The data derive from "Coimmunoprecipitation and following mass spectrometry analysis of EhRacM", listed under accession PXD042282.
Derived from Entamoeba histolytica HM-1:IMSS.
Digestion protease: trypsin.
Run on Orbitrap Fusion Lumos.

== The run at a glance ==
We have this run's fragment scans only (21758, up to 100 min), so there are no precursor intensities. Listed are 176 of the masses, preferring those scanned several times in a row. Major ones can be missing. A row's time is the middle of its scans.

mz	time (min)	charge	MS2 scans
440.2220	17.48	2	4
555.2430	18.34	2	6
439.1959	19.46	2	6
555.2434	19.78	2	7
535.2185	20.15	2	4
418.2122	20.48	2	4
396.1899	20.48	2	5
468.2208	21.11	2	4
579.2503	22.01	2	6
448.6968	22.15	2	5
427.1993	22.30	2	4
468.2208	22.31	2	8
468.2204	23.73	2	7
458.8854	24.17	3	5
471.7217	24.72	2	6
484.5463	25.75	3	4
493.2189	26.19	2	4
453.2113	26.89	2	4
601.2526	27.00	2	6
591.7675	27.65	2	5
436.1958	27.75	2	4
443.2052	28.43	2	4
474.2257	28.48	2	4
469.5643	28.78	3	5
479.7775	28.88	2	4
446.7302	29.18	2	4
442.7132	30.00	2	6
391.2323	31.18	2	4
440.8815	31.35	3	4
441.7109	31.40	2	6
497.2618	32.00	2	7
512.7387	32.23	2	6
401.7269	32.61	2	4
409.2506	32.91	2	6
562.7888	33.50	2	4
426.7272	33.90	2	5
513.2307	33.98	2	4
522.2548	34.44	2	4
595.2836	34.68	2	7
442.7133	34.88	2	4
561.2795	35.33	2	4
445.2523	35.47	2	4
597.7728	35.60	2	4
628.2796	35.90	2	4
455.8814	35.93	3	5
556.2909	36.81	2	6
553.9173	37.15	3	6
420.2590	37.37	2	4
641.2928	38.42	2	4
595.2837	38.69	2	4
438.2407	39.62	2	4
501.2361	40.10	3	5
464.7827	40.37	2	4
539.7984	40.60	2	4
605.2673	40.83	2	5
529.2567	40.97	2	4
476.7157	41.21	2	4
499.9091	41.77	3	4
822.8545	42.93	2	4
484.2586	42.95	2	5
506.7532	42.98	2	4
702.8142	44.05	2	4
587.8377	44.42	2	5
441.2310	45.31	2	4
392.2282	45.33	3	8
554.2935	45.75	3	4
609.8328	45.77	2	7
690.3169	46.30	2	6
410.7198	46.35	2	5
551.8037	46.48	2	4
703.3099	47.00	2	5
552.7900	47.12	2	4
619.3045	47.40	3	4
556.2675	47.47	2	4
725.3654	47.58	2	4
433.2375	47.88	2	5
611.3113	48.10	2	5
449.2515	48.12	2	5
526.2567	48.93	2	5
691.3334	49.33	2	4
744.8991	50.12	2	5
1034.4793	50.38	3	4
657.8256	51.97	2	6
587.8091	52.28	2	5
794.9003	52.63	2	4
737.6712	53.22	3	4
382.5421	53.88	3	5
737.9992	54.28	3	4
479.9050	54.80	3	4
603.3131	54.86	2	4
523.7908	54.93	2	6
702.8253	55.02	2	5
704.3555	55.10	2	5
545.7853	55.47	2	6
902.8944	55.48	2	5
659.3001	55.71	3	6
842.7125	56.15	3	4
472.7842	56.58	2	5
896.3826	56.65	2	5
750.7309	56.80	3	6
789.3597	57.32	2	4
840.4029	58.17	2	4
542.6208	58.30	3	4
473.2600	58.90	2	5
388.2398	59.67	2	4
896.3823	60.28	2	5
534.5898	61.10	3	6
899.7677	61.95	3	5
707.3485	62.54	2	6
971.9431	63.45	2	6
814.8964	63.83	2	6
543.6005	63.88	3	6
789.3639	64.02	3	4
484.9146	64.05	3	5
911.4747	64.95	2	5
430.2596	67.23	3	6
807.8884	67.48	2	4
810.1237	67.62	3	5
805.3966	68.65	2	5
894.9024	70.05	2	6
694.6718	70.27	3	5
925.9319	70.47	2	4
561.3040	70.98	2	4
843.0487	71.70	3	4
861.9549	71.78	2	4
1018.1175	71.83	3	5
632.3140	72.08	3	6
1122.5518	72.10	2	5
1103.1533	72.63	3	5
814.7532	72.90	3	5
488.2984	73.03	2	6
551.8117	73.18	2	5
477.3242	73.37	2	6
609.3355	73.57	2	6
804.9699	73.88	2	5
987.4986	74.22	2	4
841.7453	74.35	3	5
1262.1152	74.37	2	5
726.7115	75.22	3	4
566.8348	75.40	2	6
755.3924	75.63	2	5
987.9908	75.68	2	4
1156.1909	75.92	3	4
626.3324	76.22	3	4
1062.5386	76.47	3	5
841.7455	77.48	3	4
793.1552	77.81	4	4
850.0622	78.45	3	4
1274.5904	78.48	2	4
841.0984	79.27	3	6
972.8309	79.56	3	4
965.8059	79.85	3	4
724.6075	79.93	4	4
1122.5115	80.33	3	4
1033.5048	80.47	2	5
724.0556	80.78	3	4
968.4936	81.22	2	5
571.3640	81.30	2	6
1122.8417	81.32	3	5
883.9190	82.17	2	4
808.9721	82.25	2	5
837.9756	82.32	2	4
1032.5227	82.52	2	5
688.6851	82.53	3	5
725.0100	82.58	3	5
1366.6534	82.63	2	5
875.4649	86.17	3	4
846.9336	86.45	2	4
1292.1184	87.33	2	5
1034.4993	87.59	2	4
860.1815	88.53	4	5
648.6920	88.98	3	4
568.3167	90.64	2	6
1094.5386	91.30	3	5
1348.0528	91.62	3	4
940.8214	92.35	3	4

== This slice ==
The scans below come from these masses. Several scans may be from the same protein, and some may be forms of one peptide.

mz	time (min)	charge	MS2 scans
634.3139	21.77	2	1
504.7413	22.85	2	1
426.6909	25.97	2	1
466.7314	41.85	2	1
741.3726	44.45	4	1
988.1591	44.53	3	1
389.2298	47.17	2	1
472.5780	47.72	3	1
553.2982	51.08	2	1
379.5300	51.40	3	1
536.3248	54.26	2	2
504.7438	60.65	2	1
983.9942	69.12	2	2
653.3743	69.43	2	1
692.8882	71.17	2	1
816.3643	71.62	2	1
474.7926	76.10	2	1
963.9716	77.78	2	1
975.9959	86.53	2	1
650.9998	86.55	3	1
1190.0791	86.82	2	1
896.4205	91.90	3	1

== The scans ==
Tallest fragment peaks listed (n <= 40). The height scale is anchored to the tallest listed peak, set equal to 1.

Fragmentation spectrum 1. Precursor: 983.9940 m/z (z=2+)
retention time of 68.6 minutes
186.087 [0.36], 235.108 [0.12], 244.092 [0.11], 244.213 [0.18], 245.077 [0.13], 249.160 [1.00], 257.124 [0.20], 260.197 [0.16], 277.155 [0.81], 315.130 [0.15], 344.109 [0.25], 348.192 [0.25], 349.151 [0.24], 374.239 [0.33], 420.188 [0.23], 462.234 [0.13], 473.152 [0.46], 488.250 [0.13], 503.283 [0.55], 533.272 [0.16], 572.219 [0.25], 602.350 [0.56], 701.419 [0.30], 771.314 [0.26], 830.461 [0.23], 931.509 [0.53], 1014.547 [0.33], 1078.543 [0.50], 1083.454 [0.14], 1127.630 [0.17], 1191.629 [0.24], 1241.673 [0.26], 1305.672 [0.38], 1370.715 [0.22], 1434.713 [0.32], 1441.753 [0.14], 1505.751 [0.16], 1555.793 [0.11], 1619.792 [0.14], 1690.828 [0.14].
Peak assignments:
y2+ +IK	260.197
y3+ +N	374.239
y4+ +E	503.283
y5+ +V	602.350
y6+ +V	701.419
y7+ +E	830.461
y8+ +T	931.509
y9+ +M(ox)	1078.543
y10+ +L	1191.629
y11+ +N	1305.672
y12+ +E	1434.713
y13+ +A	1505.751
y14+ +N	1619.792
y15+ +A	1690.828
b2+ +IY	277.155
b3+ +A	348.192
b4+ +N	462.234
b5+ +A	533.272
y9-CH4SO+	1014.547
y10-CH4SO+	1127.630
y11-CH4SO+	1241.673
y12-CH4SO+	1370.715
y13-CH4SO+	1441.753
y14-CH4SO+	1555.793
a2+	249.160
internal-AN	186.087
internal-YA	235.108
internal-EN	244.092
internal-ANA	257.124
internal-NAE	315.130
internal-YAN	349.151
internal-YANA	420.188
Interpretation: IYANAENLM(ox)TEVVENIK - firm

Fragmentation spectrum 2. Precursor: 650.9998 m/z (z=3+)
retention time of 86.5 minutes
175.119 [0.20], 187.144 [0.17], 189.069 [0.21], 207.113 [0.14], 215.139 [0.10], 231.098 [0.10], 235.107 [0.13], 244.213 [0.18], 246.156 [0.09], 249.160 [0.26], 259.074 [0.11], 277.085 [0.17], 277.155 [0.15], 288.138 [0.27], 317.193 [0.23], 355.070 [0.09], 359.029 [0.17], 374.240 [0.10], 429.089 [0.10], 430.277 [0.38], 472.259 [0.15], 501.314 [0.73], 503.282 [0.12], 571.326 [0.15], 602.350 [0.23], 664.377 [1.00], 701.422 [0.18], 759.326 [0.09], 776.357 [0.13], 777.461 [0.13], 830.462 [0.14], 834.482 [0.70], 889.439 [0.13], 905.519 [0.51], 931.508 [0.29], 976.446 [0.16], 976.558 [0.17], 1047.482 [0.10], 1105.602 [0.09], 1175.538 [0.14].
Compared with scan 1, this peptide measures about 16.00 Da lighter. Recurring here: that scan's b2+, y3+, y4+, y5+, y6+, y7+ and y8+.
Peak assignments:
y3+ +NIK	374.240
y4+ +E	503.282
y5+ +V	602.350
y6+ +V	701.422
y7+ +E	830.462
y8+ +T	931.508
b2+ +IY	277.155
b7+	776.357
b8+ +L	889.439
b7-NH3+	759.326
a2+	249.160
Interpretation: IYANAENLMTEVVENIK - firm

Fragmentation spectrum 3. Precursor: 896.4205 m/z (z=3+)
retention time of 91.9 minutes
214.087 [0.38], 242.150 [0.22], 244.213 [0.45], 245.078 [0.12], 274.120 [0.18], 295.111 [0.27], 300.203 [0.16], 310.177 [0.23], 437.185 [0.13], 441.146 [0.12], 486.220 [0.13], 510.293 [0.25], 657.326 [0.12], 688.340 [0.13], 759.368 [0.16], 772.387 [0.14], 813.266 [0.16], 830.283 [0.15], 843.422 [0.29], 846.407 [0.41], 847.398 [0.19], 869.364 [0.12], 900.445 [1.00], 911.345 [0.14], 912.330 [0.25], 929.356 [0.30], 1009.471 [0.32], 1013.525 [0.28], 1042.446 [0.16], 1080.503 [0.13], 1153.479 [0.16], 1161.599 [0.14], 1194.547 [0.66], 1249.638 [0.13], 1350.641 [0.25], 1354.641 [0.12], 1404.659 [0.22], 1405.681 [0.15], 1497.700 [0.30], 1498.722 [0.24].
Peak assignments:
y2+ +YK	310.177
y4+ +SI	510.293
y6+ +FD	772.387
y7+ +A	843.422
y8+ +G	900.445
y9+ +L	1013.525
y12+ +DEF	1404.659
y13++ +L	759.368
b8+	830.283
b9+ +V	929.356
b10+ +L	1042.446
b8-NH3+	813.266
b9-H2O+	911.345
b9-NH3+	912.330
b11-NH3+	1153.479
internal-LQ	242.150
internal-DE	245.078
internal-QLDE	486.220
Interpretation: QNDENGDGVLQLDEFLGAFDSIYK - good

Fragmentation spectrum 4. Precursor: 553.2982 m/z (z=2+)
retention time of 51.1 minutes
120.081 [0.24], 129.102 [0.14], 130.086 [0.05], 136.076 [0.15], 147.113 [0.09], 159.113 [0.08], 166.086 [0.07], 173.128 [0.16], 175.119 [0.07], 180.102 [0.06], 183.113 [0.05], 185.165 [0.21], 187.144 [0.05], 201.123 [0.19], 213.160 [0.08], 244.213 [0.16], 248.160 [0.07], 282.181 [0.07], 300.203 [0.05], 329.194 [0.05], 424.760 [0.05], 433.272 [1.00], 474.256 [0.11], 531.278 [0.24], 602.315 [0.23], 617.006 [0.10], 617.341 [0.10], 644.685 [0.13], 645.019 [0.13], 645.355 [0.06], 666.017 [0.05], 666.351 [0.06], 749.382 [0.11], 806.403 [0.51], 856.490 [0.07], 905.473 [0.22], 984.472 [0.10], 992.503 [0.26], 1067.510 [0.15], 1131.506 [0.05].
Peak assignments:
y1+ +K	147.113
y2+ +T	248.160
y4+ +PE	474.256
y5+ +G	531.278
y6+ +A	602.315
y7+ +F	749.382
y8+ +G	806.403
y9+ +V	905.473
y10+ +S	992.503
b2+ +IS	201.123
y1-H2O+	129.102
y1-NH3+	130.086
b2-H2O+	183.113
b3-H2O+	282.181
a2+	173.128
immonium F	120.081
Interpretation: ISVGFAGPETK - firm

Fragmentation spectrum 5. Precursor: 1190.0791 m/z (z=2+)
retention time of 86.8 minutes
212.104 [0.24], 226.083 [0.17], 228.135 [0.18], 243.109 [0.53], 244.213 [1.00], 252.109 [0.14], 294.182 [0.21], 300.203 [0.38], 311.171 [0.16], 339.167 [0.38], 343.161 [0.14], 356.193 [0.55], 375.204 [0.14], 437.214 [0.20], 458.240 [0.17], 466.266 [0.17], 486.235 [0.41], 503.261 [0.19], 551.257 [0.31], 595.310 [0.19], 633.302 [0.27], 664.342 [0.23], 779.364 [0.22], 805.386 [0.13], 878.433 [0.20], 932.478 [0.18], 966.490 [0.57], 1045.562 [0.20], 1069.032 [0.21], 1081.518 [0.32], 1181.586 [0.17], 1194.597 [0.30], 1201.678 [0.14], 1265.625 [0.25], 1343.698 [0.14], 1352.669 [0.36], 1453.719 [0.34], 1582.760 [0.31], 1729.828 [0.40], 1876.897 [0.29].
Peak assignments:
y2+ +FK	294.182
y4+ +TA	466.266
y5+ +E	595.310
y9+	966.490
y10+ +D	1081.518
y11+ +L	1194.597
y13+ +SA	1352.669
y14+ +T	1453.719
y15+ +E	1582.760
y16+ +F	1729.828
y17+ +F	1876.897
y19++ +LF	1069.032
b2+ +QN	243.109
b3+ +L	356.193
b4+ +F	503.261
b2-NH3+	226.083
b3-NH3+	339.167
b4-NH3+	486.235
b5-NH3+	633.302
internal-NL	228.135
internal-NVE	343.161
internal-NLF	375.204
Interpretation: QNLFFFETSALDGTNVETAFK - firm

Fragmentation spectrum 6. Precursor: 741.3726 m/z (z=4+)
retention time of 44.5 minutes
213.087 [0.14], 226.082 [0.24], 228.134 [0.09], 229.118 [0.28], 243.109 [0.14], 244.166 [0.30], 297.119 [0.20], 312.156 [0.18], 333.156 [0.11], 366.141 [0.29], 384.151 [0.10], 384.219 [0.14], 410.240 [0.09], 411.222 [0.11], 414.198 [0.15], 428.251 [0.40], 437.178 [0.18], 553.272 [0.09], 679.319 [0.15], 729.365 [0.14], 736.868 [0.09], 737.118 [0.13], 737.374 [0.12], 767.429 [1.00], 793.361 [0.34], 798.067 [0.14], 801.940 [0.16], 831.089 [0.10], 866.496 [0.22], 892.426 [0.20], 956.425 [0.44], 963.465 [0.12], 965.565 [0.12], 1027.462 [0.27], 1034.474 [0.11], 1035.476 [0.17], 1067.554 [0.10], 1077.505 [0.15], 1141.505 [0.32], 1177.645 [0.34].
Peak assignments:
y2+ +PK	244.166
y4+ +PS	428.251
y7+ +PIE	767.429
y7++	384.219
y8+ +V	866.496
y9+ +V	965.565
y11+ +PD	1177.645
y15++	801.940
y20++	1067.554
y22+++ +EE	798.067
y23+++ +V	831.089
b2+ +QN	243.109
y4-H2O+	410.240
y4-NH3+	411.222
b2-NH3+	226.082
b3-NH3+	297.119
b4-NH3+	384.151
b6-H2O+	553.272
precursor-H2O++++	736.868
precursor-NH3++++	737.118
internal-PD	213.087
internal-PDV	312.156
precursor-NH3++++ M+1	737.374
Interpretation: QNASAVEESSNDKPAEKPDVVPIEPSPK - good
Likely co-fragmented peptide: IDINAYNTQQM(ox)R (2+, m/z 741.85): b2+ 229.118, y5+ 679.319, y6+ 793.361, y7+ 956.425, y8+ 1027.462, y9+ 1141.505

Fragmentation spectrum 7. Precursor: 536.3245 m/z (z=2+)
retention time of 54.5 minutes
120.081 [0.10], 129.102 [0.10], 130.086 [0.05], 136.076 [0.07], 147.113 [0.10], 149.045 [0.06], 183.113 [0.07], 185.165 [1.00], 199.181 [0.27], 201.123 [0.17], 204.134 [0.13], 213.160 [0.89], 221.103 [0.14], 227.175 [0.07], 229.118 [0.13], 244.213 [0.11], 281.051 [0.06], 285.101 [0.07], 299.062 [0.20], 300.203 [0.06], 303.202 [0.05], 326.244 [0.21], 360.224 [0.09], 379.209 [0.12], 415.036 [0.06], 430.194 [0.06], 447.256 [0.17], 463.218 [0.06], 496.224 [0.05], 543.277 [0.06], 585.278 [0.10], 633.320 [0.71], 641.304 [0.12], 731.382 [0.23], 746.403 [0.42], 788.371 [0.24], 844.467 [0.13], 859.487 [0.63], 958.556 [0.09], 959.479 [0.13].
Peak assignments:
y1+ +K	147.113
y2+ +G	204.134
y3+ +V	303.202
y4+ +G	360.224
y5+ +S	447.256
y7+ +GE	633.320
y8+ +I	746.403
y9+ +I	859.487
y10+ +V	958.556
b2+ +LV	213.160
b3+ +I	326.244
y1-H2O+	129.102
y1-NH3+	130.086
a2+	185.165
internal-II-CO	199.181
internal-II	227.175
Interpretation: LVIIGESGVGK - tentative; alternatively IVLIGESGVGK - tentative

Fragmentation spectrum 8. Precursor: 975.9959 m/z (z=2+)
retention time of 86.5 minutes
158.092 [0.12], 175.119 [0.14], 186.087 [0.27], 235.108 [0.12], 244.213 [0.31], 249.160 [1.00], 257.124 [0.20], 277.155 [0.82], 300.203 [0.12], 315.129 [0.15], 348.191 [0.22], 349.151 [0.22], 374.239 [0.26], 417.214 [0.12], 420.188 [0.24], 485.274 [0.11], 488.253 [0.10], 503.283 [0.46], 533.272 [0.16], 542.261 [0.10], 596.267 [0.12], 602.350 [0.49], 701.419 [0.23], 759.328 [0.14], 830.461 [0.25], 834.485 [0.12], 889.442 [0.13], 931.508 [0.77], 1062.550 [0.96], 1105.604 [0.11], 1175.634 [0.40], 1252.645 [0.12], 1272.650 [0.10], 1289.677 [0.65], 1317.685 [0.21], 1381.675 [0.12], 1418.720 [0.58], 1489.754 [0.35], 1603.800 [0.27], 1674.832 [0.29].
The same neutral mass as scan 2, in a different charge state and at about the same time. The peaks in common include scan 2's b2+, b8+, y3+, y4+, y5+, y6+, y7+ and y8+.
Peak assignments:
y3+ +NIK	374.239
y4+ +E	503.283
y5+ +V	602.350
y6+ +V	701.419
y7+ +E	830.461
y8+ +T	931.508
y9+ +M	1062.550
y10+ +L	1175.634
y11+ +N	1289.677
y12+ +E	1418.720
y13+ +A	1489.754
y14+ +N	1603.800
y15+ +A	1674.832
b2+ +IY	277.155
b3+ +A	348.191
b5+ +NA	533.272
b8+ +ENL	889.442
y4-H2O+	485.274
y11-NH3+	1272.650
b7-NH3+	759.328
a2+	249.160
internal-AN-CO	158.092
internal-AN	186.087
internal-YA	235.108
internal-ANA	257.124
internal-NAE	315.129
internal-YAN	349.151
internal-YANA	420.188
Interpretation: IYANAENLMTEVVENIK - firm

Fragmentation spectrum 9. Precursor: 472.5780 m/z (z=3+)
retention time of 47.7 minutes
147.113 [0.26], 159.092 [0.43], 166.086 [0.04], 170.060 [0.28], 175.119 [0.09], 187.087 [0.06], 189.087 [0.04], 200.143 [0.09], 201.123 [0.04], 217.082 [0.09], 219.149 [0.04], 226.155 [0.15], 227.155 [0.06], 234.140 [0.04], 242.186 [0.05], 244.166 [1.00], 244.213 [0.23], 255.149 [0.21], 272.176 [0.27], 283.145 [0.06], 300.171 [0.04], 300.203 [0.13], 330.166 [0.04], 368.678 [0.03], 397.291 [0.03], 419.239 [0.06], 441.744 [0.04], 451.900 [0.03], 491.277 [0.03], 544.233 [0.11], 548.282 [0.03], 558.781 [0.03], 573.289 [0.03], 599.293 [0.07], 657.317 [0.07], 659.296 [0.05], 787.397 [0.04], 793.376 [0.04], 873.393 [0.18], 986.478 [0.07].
Peak assignments:
y1+ +K	147.113
y2+ +P	244.166
y6+	659.296
y7+ +K	787.397
y10++ +SEL	558.781
b2+ +WL	300.171
y2-H2O+	226.155
a2+	272.176
internal-SE-CO	189.087
internal-LS	201.123
internal-SE	217.082
internal-LK	242.186
internal-LSE	330.166
immonium W	159.092
Interpretation: WLSELKDNADPK - firm

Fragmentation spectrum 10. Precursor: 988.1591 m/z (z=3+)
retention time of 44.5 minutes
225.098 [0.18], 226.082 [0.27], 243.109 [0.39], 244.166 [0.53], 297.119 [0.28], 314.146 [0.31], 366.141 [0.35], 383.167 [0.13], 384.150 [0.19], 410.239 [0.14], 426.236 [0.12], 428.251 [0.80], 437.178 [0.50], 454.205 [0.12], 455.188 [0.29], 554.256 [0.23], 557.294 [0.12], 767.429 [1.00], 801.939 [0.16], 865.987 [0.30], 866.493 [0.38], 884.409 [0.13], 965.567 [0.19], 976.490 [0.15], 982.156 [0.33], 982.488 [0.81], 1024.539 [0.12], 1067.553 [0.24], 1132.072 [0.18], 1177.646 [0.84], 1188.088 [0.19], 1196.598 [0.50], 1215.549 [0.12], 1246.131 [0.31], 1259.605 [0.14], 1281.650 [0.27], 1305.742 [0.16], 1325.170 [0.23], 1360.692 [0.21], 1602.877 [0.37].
Same neutral mass as scan 6, at another charge and at about the same time. Shared peaks include that scan's y2+, y4+, y7+, y8+, y9+, y11+, y15++ and y20++.
Peak assignments:
y2+ +PK	244.166
y4+ +PS	428.251
y5+ +E	557.294
y7+ +PI	767.429
y8+ +V	866.493
y9+ +V	965.567
y11+ +PD	1177.646
y12+ +K	1305.742
y15+ +PAE	1602.877
y15++	801.939
y16++ +K	865.987
y20++	1067.553
y21++ +E	1132.072
y22++ +E	1196.598
y23++ +V	1246.131
y24++ +A	1281.650
y25++ +S	1325.170
y26++ +A	1360.692
b2+ +QN	243.109
b3+ +A	314.146
y4-H2O+	410.239
y22-NH3++	1188.088
b2-H2O+	225.098
b2-NH3+	226.082
b3-NH3+	297.119
b4-H2O+	383.167
b4-NH3+	384.150
b5-H2O+	454.205
b5-NH3+	455.188
b6-NH3+	554.256
b17-H2O++	884.409
b24-NH3++	1259.605
precursor-H2O+++	982.156
precursor-NH3+++	982.488
internal-KPAE	426.236
Interpretation: QNASAVEESSNDKPAEKPDVVPIEPSPK - firm

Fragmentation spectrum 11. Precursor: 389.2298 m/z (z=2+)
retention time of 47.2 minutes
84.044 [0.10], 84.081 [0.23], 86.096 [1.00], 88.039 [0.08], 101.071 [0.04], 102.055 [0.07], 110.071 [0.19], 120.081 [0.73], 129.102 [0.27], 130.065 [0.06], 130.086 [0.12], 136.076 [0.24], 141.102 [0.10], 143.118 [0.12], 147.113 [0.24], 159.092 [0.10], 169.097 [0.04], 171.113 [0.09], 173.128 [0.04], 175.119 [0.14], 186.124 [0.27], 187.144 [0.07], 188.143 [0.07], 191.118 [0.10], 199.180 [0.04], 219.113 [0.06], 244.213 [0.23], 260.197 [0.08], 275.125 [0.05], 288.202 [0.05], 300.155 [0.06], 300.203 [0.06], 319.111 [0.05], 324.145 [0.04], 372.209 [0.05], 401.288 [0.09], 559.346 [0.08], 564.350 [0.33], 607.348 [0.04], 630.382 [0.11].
Peak assignments:
y1+ +K	147.113
y2+ +I	260.197
y5+ +VEA	559.346
y6+ +A	630.382
b2+ +FA	219.113
y1-H2O+	129.102
y1-NH3+	130.086
a2+	191.118
internal-AV-CO	143.118
internal-AV	171.113
internal-AVE	300.155
immonium E-H2O	84.044
immonium K-NH3	84.081
immonium L/I	86.096
immonium E	102.055
immonium F	120.081
Interpretation: FAVEAIK - good

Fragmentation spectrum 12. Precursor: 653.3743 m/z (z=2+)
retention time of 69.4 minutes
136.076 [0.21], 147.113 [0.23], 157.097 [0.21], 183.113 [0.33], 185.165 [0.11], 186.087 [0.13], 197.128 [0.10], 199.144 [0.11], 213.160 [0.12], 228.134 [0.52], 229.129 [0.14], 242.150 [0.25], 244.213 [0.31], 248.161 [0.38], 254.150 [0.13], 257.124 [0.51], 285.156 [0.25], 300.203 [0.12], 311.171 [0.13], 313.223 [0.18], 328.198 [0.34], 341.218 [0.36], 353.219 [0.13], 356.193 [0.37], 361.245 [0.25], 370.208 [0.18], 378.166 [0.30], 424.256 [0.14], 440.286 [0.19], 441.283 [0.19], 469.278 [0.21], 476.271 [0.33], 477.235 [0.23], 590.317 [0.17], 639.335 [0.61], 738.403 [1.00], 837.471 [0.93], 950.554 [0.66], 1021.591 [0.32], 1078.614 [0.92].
Peak assignments:
y1+ +K	147.113
y2+ +T	248.161
y3+ +I	361.245
y4+ +D	476.271
y5+ +Y	639.335
y6+ +V	738.403
y7+ +V	837.471
y8+ +L	950.554
y9+ +A	1021.591
y10+ +G	1078.614
b3+ +GAV	228.134
b4+ +G	285.156
b5+ +A	356.193
b6+ +L	469.278
a5+	328.198
a6+	441.283
internal-VG	157.097
internal-LV-CO	185.165
internal-VV	199.144
internal-LV	213.160
internal-GAL	242.150
internal-VGAL	341.218
internal-VYD	378.166
internal-VVYD	477.235
immonium Y	136.076
Interpretation: GAVGALVVYDITK - firm

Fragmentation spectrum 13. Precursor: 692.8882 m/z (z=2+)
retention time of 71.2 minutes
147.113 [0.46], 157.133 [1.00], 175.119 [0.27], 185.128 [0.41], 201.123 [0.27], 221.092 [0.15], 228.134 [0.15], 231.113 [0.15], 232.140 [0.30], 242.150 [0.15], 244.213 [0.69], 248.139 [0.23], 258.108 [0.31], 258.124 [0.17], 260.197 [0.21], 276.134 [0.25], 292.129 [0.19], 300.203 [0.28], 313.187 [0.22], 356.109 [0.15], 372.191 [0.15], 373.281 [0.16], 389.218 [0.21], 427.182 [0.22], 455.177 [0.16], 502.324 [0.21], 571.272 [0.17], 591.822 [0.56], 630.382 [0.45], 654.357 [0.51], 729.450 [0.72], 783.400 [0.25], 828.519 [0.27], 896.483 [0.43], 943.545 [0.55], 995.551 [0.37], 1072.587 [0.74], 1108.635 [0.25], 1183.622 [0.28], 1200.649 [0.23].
Peak assignments:
y1+ +K	147.113
y2+ +I	260.197
y3+ +L	373.281
y4+ +E	502.324
y5+ +Q	630.382
y6+ +V	729.450
y7+ +V	828.519
y8+ +D	943.545
y9+ +E	1072.587
y10+ +Q	1200.649
b2+ +AL	185.128
b3+ +Q	313.187
y10-NH3+	1183.622
y10-H2O++	591.822
a2+	157.133
internal-VQ	228.134
internal-LQ	242.150
internal-QE	258.108
Interpretation: ALQEDVVQELIK - firm

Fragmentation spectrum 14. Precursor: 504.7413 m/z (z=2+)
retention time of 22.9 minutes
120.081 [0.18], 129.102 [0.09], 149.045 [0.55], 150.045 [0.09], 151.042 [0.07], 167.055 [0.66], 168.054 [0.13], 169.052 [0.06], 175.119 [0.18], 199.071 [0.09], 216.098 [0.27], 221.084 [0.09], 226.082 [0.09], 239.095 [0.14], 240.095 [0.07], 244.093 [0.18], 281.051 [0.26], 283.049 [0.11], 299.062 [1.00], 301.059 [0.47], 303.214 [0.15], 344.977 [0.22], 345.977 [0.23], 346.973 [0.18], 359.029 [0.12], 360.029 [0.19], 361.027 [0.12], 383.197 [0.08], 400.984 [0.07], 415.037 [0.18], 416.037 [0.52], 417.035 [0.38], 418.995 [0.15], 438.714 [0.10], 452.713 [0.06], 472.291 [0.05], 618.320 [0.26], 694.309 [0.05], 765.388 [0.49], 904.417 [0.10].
Peak assignments:
y1+ +R	175.119
y2+ +K	303.214
y5+ +DAE	618.320
y6+ +F	765.388
y6++	383.197
b2+ +NE	244.093
y7-H2O++	438.714
b2-H2O+	226.082
a2+	216.098
immonium F	120.081
Interpretation: NEFDAEKR - firm

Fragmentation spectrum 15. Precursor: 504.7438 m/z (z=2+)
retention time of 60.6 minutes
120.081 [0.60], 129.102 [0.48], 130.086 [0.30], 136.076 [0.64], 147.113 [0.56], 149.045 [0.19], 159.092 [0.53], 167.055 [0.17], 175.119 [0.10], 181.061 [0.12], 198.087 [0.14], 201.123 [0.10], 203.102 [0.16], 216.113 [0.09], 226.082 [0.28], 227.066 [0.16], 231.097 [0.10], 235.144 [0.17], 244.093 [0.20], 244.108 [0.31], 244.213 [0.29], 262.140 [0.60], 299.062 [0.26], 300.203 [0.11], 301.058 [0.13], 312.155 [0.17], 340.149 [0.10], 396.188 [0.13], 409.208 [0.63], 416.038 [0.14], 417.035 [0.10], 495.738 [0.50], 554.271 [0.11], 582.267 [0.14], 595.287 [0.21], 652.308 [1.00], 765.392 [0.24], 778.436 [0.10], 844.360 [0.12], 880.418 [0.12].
Peak assignments:
y1+ +K	147.113
y2+ +D	262.140
y3+ +F	409.208
y4+ +W	595.287
y5+ +G	652.308
y6+ +I	765.392
y7+ +D	880.418
b2+ +QD	244.093
y1-H2O+	129.102
y1-NH3+	130.086
b2-H2O+	226.082
b2-NH3+	227.066
b3-NH3+	340.149
b4-H2O+	396.188
b5-H2O+	582.267
b7-H2O+	844.360
precursor-H2O++	495.738
internal-GW-CO	216.113
internal-GW	244.108
immonium F	120.081
immonium W	159.092
Interpretation: QDIGWFDK - firm

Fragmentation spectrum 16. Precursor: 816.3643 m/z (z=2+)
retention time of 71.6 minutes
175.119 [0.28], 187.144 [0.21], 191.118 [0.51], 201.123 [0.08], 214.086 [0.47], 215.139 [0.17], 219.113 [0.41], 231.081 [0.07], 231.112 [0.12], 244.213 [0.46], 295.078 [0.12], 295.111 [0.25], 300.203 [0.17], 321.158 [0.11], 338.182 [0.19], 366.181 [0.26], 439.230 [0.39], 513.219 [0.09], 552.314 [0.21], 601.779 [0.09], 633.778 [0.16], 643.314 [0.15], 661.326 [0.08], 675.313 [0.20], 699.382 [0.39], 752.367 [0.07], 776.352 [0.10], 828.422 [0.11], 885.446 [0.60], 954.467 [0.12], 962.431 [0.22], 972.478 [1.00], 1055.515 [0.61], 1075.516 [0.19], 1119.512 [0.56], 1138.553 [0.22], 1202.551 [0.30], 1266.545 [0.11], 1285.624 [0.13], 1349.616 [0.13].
Peak assignments:
y1+ +R	175.119
y2+ +Y	338.182
y3+ +T	439.230
y4+ +L	552.314
y5+ +F	699.382
y6+ +E	828.422
y7+ +G	885.446
y8+ +S	972.478
y9+ +M(ox)	1119.512
y10+ +M(ox)	1266.545
y10++	633.778
b2+ +AF	219.113
b3+ +F	366.181
b4+ +M(ox)	513.219
y2-NH3+	321.158
y8-H2O+	954.467
y9-CH4SO+	1055.515
y10-CH4SO+	1202.551
y10-CH4SO++	601.779
y11-CH4SO+	1349.616
a2+	191.118
internal-LT-CO	187.144
internal-LT	215.139
internal-M(ox)M(ox)	295.078
internal-FM(ox)	295.111
Interpretation: AFFM(ox)M(ox)SGEFLTYR - firm

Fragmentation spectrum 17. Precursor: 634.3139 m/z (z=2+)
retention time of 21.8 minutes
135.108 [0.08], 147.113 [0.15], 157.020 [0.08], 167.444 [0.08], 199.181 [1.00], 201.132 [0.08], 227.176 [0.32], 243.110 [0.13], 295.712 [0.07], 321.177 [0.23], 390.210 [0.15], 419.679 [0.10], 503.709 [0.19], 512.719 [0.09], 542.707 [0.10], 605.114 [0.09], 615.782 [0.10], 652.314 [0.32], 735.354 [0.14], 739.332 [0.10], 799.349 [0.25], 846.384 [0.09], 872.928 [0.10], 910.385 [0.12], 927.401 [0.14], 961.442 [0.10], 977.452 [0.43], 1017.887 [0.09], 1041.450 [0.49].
Peak assignments:
y1+ +K	147.113
y3+ +SS	321.177
y6+ +TTE	652.314
y7+ +M(ox)	799.349
y8+ +Q	927.401
y9+ +N	1041.450
b2+ +II	227.176
y7-CH4SO+	735.354
y8-NH3+	910.385
y9-CH4SO+	977.452
y9-NH3++	512.719
a2+	199.181
internal-NQ	243.110
Interpretation: IINQM(ox)TTESSK - firm

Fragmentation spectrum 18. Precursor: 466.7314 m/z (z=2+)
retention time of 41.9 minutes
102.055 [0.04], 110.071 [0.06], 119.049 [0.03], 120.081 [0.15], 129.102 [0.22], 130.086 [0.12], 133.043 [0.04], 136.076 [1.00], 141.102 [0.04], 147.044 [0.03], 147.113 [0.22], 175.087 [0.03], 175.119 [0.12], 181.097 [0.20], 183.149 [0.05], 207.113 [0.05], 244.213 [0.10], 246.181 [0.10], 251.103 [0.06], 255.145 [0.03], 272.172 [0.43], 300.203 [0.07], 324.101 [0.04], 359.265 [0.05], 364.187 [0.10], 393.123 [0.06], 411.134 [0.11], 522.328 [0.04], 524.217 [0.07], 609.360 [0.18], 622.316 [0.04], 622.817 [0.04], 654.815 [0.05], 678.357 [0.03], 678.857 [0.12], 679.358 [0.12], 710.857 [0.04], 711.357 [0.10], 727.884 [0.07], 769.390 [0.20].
Peak assignments:
y1+ +K	147.113
y2+ +V	246.181
y3+ +L	359.265
y4+ +Y	522.328
y5+ +S	609.360
y6+ +C(cam)	769.390
b2+ +YC(cam)	324.101
b3+ +S	411.134
y1-H2O+	129.102
y1-NH3+	130.086
b3-H2O+	393.123
internal-SY	251.103
internal-SYL	364.187
internal-C(cam)SYL	524.217
immonium C(cam)	133.043
immonium Y	136.076
Interpretation: YC(cam)SYLVK - firm

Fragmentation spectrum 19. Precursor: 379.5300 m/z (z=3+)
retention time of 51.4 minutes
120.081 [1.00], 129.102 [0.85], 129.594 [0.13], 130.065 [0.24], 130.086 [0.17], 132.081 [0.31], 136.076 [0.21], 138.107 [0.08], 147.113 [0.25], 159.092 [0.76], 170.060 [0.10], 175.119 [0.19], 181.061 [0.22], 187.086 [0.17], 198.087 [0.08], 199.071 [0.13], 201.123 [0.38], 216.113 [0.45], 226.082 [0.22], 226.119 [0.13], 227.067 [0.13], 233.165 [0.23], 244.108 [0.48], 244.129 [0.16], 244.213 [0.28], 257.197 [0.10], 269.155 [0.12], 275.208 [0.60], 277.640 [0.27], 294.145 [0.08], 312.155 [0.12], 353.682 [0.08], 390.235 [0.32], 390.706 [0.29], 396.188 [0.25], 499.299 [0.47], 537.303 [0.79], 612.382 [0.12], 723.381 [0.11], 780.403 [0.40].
Compared with scan 15, the neutral mass is about 128.10 Da heavier. Recurring here: scan 15's y1+. Shifted by that mass: scan 15's y2+ to 390.235 (y3+ here), y3+ to 537.303 (y4+ here), y4+ to 723.381 (y5+ here), y5+ to 780.403 (y6+ here).
Peak assignments:
y1+ +K	147.113
y2+ +K	275.208
y2++	138.107
y3+ +D	390.235
y4+ +F	537.303
y4++	269.155
y5+ +W	723.381
y6+ +G	780.403
y6++	390.706
y1-H2O+	129.102
y1-NH3+	130.086
y2-H2O+	257.197
y2-NH3++	129.594
y5-NH3++	353.682
b2-H2O+	226.082
b2-NH3+	227.067
b4-H2O+	396.188
internal-GW-CO	216.113
internal-GW	244.108
internal-DK	244.129
immonium F	120.081
immonium W	159.092
Interpretation: QDIGWFDKK - firm

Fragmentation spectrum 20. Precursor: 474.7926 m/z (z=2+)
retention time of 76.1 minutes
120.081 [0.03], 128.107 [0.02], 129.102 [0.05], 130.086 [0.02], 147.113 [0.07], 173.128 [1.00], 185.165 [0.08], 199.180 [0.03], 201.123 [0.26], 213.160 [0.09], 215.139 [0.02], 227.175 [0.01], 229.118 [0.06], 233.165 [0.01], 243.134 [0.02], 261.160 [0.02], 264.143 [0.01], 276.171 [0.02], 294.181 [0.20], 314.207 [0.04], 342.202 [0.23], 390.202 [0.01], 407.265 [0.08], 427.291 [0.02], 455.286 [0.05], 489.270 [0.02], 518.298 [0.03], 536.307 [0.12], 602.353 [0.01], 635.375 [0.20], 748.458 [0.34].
Peak assignments:
y1+ +K	147.113
y2+ +F	294.181
y3+ +I	407.265
y4+ +E	536.307
y5+ +V	635.375
y6+ +L	748.458
b2+ +SL	201.123
b3+ +L	314.207
y1-H2O+	129.102
y1-NH3+	130.086
y2-H2O+	276.171
y4-H2O+	518.298
a2+	173.128
internal-LV-CO	185.165
internal-LL-CO	199.180
internal-LV	213.160
internal-EI-CO	215.139
internal-LL	227.175
internal-VE	229.118
internal-IF-CO	233.165
internal-EI	243.134
internal-IF	261.160
internal-LVE	342.202
internal-EIF	390.202
internal-LLVE	455.286
internal-VEIF	489.270
immonium F	120.081
Interpretation: SLLVEIFK - firm

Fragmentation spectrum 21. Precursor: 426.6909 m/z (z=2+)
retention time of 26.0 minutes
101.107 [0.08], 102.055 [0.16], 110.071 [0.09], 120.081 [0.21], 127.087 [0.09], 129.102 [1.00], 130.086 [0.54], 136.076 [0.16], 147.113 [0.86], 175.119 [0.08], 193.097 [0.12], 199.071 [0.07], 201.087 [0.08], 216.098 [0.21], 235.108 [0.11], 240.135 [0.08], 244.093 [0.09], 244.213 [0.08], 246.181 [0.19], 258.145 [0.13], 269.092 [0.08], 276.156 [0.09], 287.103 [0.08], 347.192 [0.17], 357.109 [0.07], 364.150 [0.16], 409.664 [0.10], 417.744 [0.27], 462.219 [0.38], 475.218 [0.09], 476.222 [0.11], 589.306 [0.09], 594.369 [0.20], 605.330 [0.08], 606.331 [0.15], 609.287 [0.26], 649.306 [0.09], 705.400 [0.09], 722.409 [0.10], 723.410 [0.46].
Against scan 14, this peptide measures about 156.10 Da lighter. The peaks in common include that scan's b2+. Shifted by that mass: that scan's y2+ to 147.113 (y1+ here), y5+ to 462.219 (y4+ here), y6+ to 609.287 (y5+ here).
Peak assignments:
y1+ +K	147.113
y2+ +E	276.156
y3+ +A	347.192
y4+ +D	462.219
y5+ +F	609.287
b2+ +NE	244.093
y1-H2O+	129.102
y1-NH3+	130.086
y2-H2O+	258.145
a2+	216.098
immonium K	101.107
immonium E	102.055
immonium F	120.081
Interpretation: NEFDAEK - firm

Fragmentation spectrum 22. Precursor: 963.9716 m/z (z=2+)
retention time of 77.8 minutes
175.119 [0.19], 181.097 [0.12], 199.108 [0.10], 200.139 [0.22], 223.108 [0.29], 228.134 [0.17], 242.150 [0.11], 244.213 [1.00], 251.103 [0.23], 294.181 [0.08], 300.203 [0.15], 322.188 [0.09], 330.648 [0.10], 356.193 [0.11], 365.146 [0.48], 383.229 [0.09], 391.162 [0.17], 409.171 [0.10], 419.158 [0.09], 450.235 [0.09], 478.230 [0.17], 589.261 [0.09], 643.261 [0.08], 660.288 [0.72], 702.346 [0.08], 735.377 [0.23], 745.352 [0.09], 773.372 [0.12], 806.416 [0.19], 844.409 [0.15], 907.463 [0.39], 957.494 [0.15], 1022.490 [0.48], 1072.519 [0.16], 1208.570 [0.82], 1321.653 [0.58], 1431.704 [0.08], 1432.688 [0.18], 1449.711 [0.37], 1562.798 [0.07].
Peak assignments:
y1+ +R	175.119
y2+ +F	322.188
y6+	735.377
y7+ +A	806.416
y8+ +T	907.463
y9+ +D	1022.490
y10+ +W	1208.570
y11+ +L	1321.653
y12+ +Q	1449.711
y13+ +I	1562.798
b2+ +SY	251.103
b3+ +N	365.146
b4+ +I	478.230
y12-H2O+	1431.704
y12-NH3+	1432.688
b5-NH3+	589.261
b6-NH3+	702.346
a2+	223.108
a4+	450.235
internal-NI-CO	200.139
internal-NI	228.134
internal-IQ	242.150
internal-NIQ	356.193
Interpretation: SYNIQLWDTAGQEVFR - firm

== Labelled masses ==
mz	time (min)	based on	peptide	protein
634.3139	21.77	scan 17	IINQM(ox)TTESSK	Vacuolar protein sorting-associated protein (C4LTP4)
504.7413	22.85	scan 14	NEFDAEKR	Rab family GTPase (A0A8U0WP83)
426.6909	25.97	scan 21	NEFDAEK	Rab family GTPase (A0A8U0WP83)
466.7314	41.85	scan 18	YC(cam)SYLVK	p-glycoprotein 6, putative (B1N2J5)
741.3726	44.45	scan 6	QNASAVEESSNDKPAEKPDVVPIEPSPK	Rab family GTPase (A0A8U0WP83)
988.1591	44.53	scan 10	QNASAVEESSNDKPAEKPDVVPIEPSPK	Rab family GTPase (A0A8U0WP83)
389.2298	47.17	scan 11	FAVEAIK	Vacuolar protein sorting-associated protein (C4LTP4)
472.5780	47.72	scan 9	WLSELKDNADPK	Rab family GTPase (A0A8U0WP83)
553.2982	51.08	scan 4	ISVGFAGPETK	p-glycoprotein 6, putative (B1N2J5)
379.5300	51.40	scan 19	QDIGWFDKK	p-glycoprotein 6, putative (B1N2J5)
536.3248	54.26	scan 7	LVIIGESGVGK (I or L uncertain)	Rab family GTPase (A0A8U0WP83)
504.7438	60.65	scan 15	QDIGWFDK	p-glycoprotein 6, putative (B1N2J5)
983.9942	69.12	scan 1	IYANAENLM(ox)TEVVENIK	p-glycoprotein 6, putative (B1N2J5)
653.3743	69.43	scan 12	GAVGALVVYDITK	Rab family GTPase (A0A8U0WP83)
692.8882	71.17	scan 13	ALQEDVVQELIK	EF-hand calcium-binding domain containing protein (C4MAN5)
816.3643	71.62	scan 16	AFFM(ox)M(ox)SGEFLTYR	p-glycoprotein 6, putative (B1N2J5)
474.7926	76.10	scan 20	SLLVEIFK	Rab family GTPase (A0A8U0WP83)
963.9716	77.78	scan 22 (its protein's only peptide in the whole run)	SYNIQLWDTAGQEVFR	Rab family GTPase (A0A8U0WPX8) (rests on one peptide)
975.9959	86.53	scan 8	IYANAENLMTEVVENIK	p-glycoprotein 6, putative (B1N2J5)
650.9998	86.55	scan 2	IYANAENLMTEVVENIK	p-glycoprotein 6, putative (B1N2J5)
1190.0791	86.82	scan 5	QNLFFFETSALDGTNVETAFK	Rab family GTPase (A0A8U0WP83)
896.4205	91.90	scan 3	QNDENGDGVLQLDEFLGAFDSIYK	EF-hand calcium-binding domain containing protein (C4MAN5)

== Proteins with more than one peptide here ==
- Scans 1, 2, 4, 8, 15, 16, 18 and 19: 6 peptides of p-glycoprotein 6, putative (EHI_050640, B1N2J5). These scans cover residues 66-78, 90-98, 169-196 and 211-217 of its 451 residues.
- Scans 3 and 13: 2 peptides of EF-hand calcium-binding domain containing protein (EHI_016120, C4MAN5). These scans cover residues 129-152 and 184-195 of its 658 residues.
- Scans 5, 6, 7, 9, 10, 12, 14, 20 and 21: 8 peptides of Rab family GTPase (EHI_005460, A0A8U0WP83). These scans cover residues 12-22, 32-39, 81-93, 103-114 and 144-200 of its 207 residues.
- Scans 11 and 17: 2 peptides of Vacuolar protein sorting-associated protein (EHI_012580, C4LTP4). These scans cover residues 283-289 and 1784-1794 of its 2909 residues.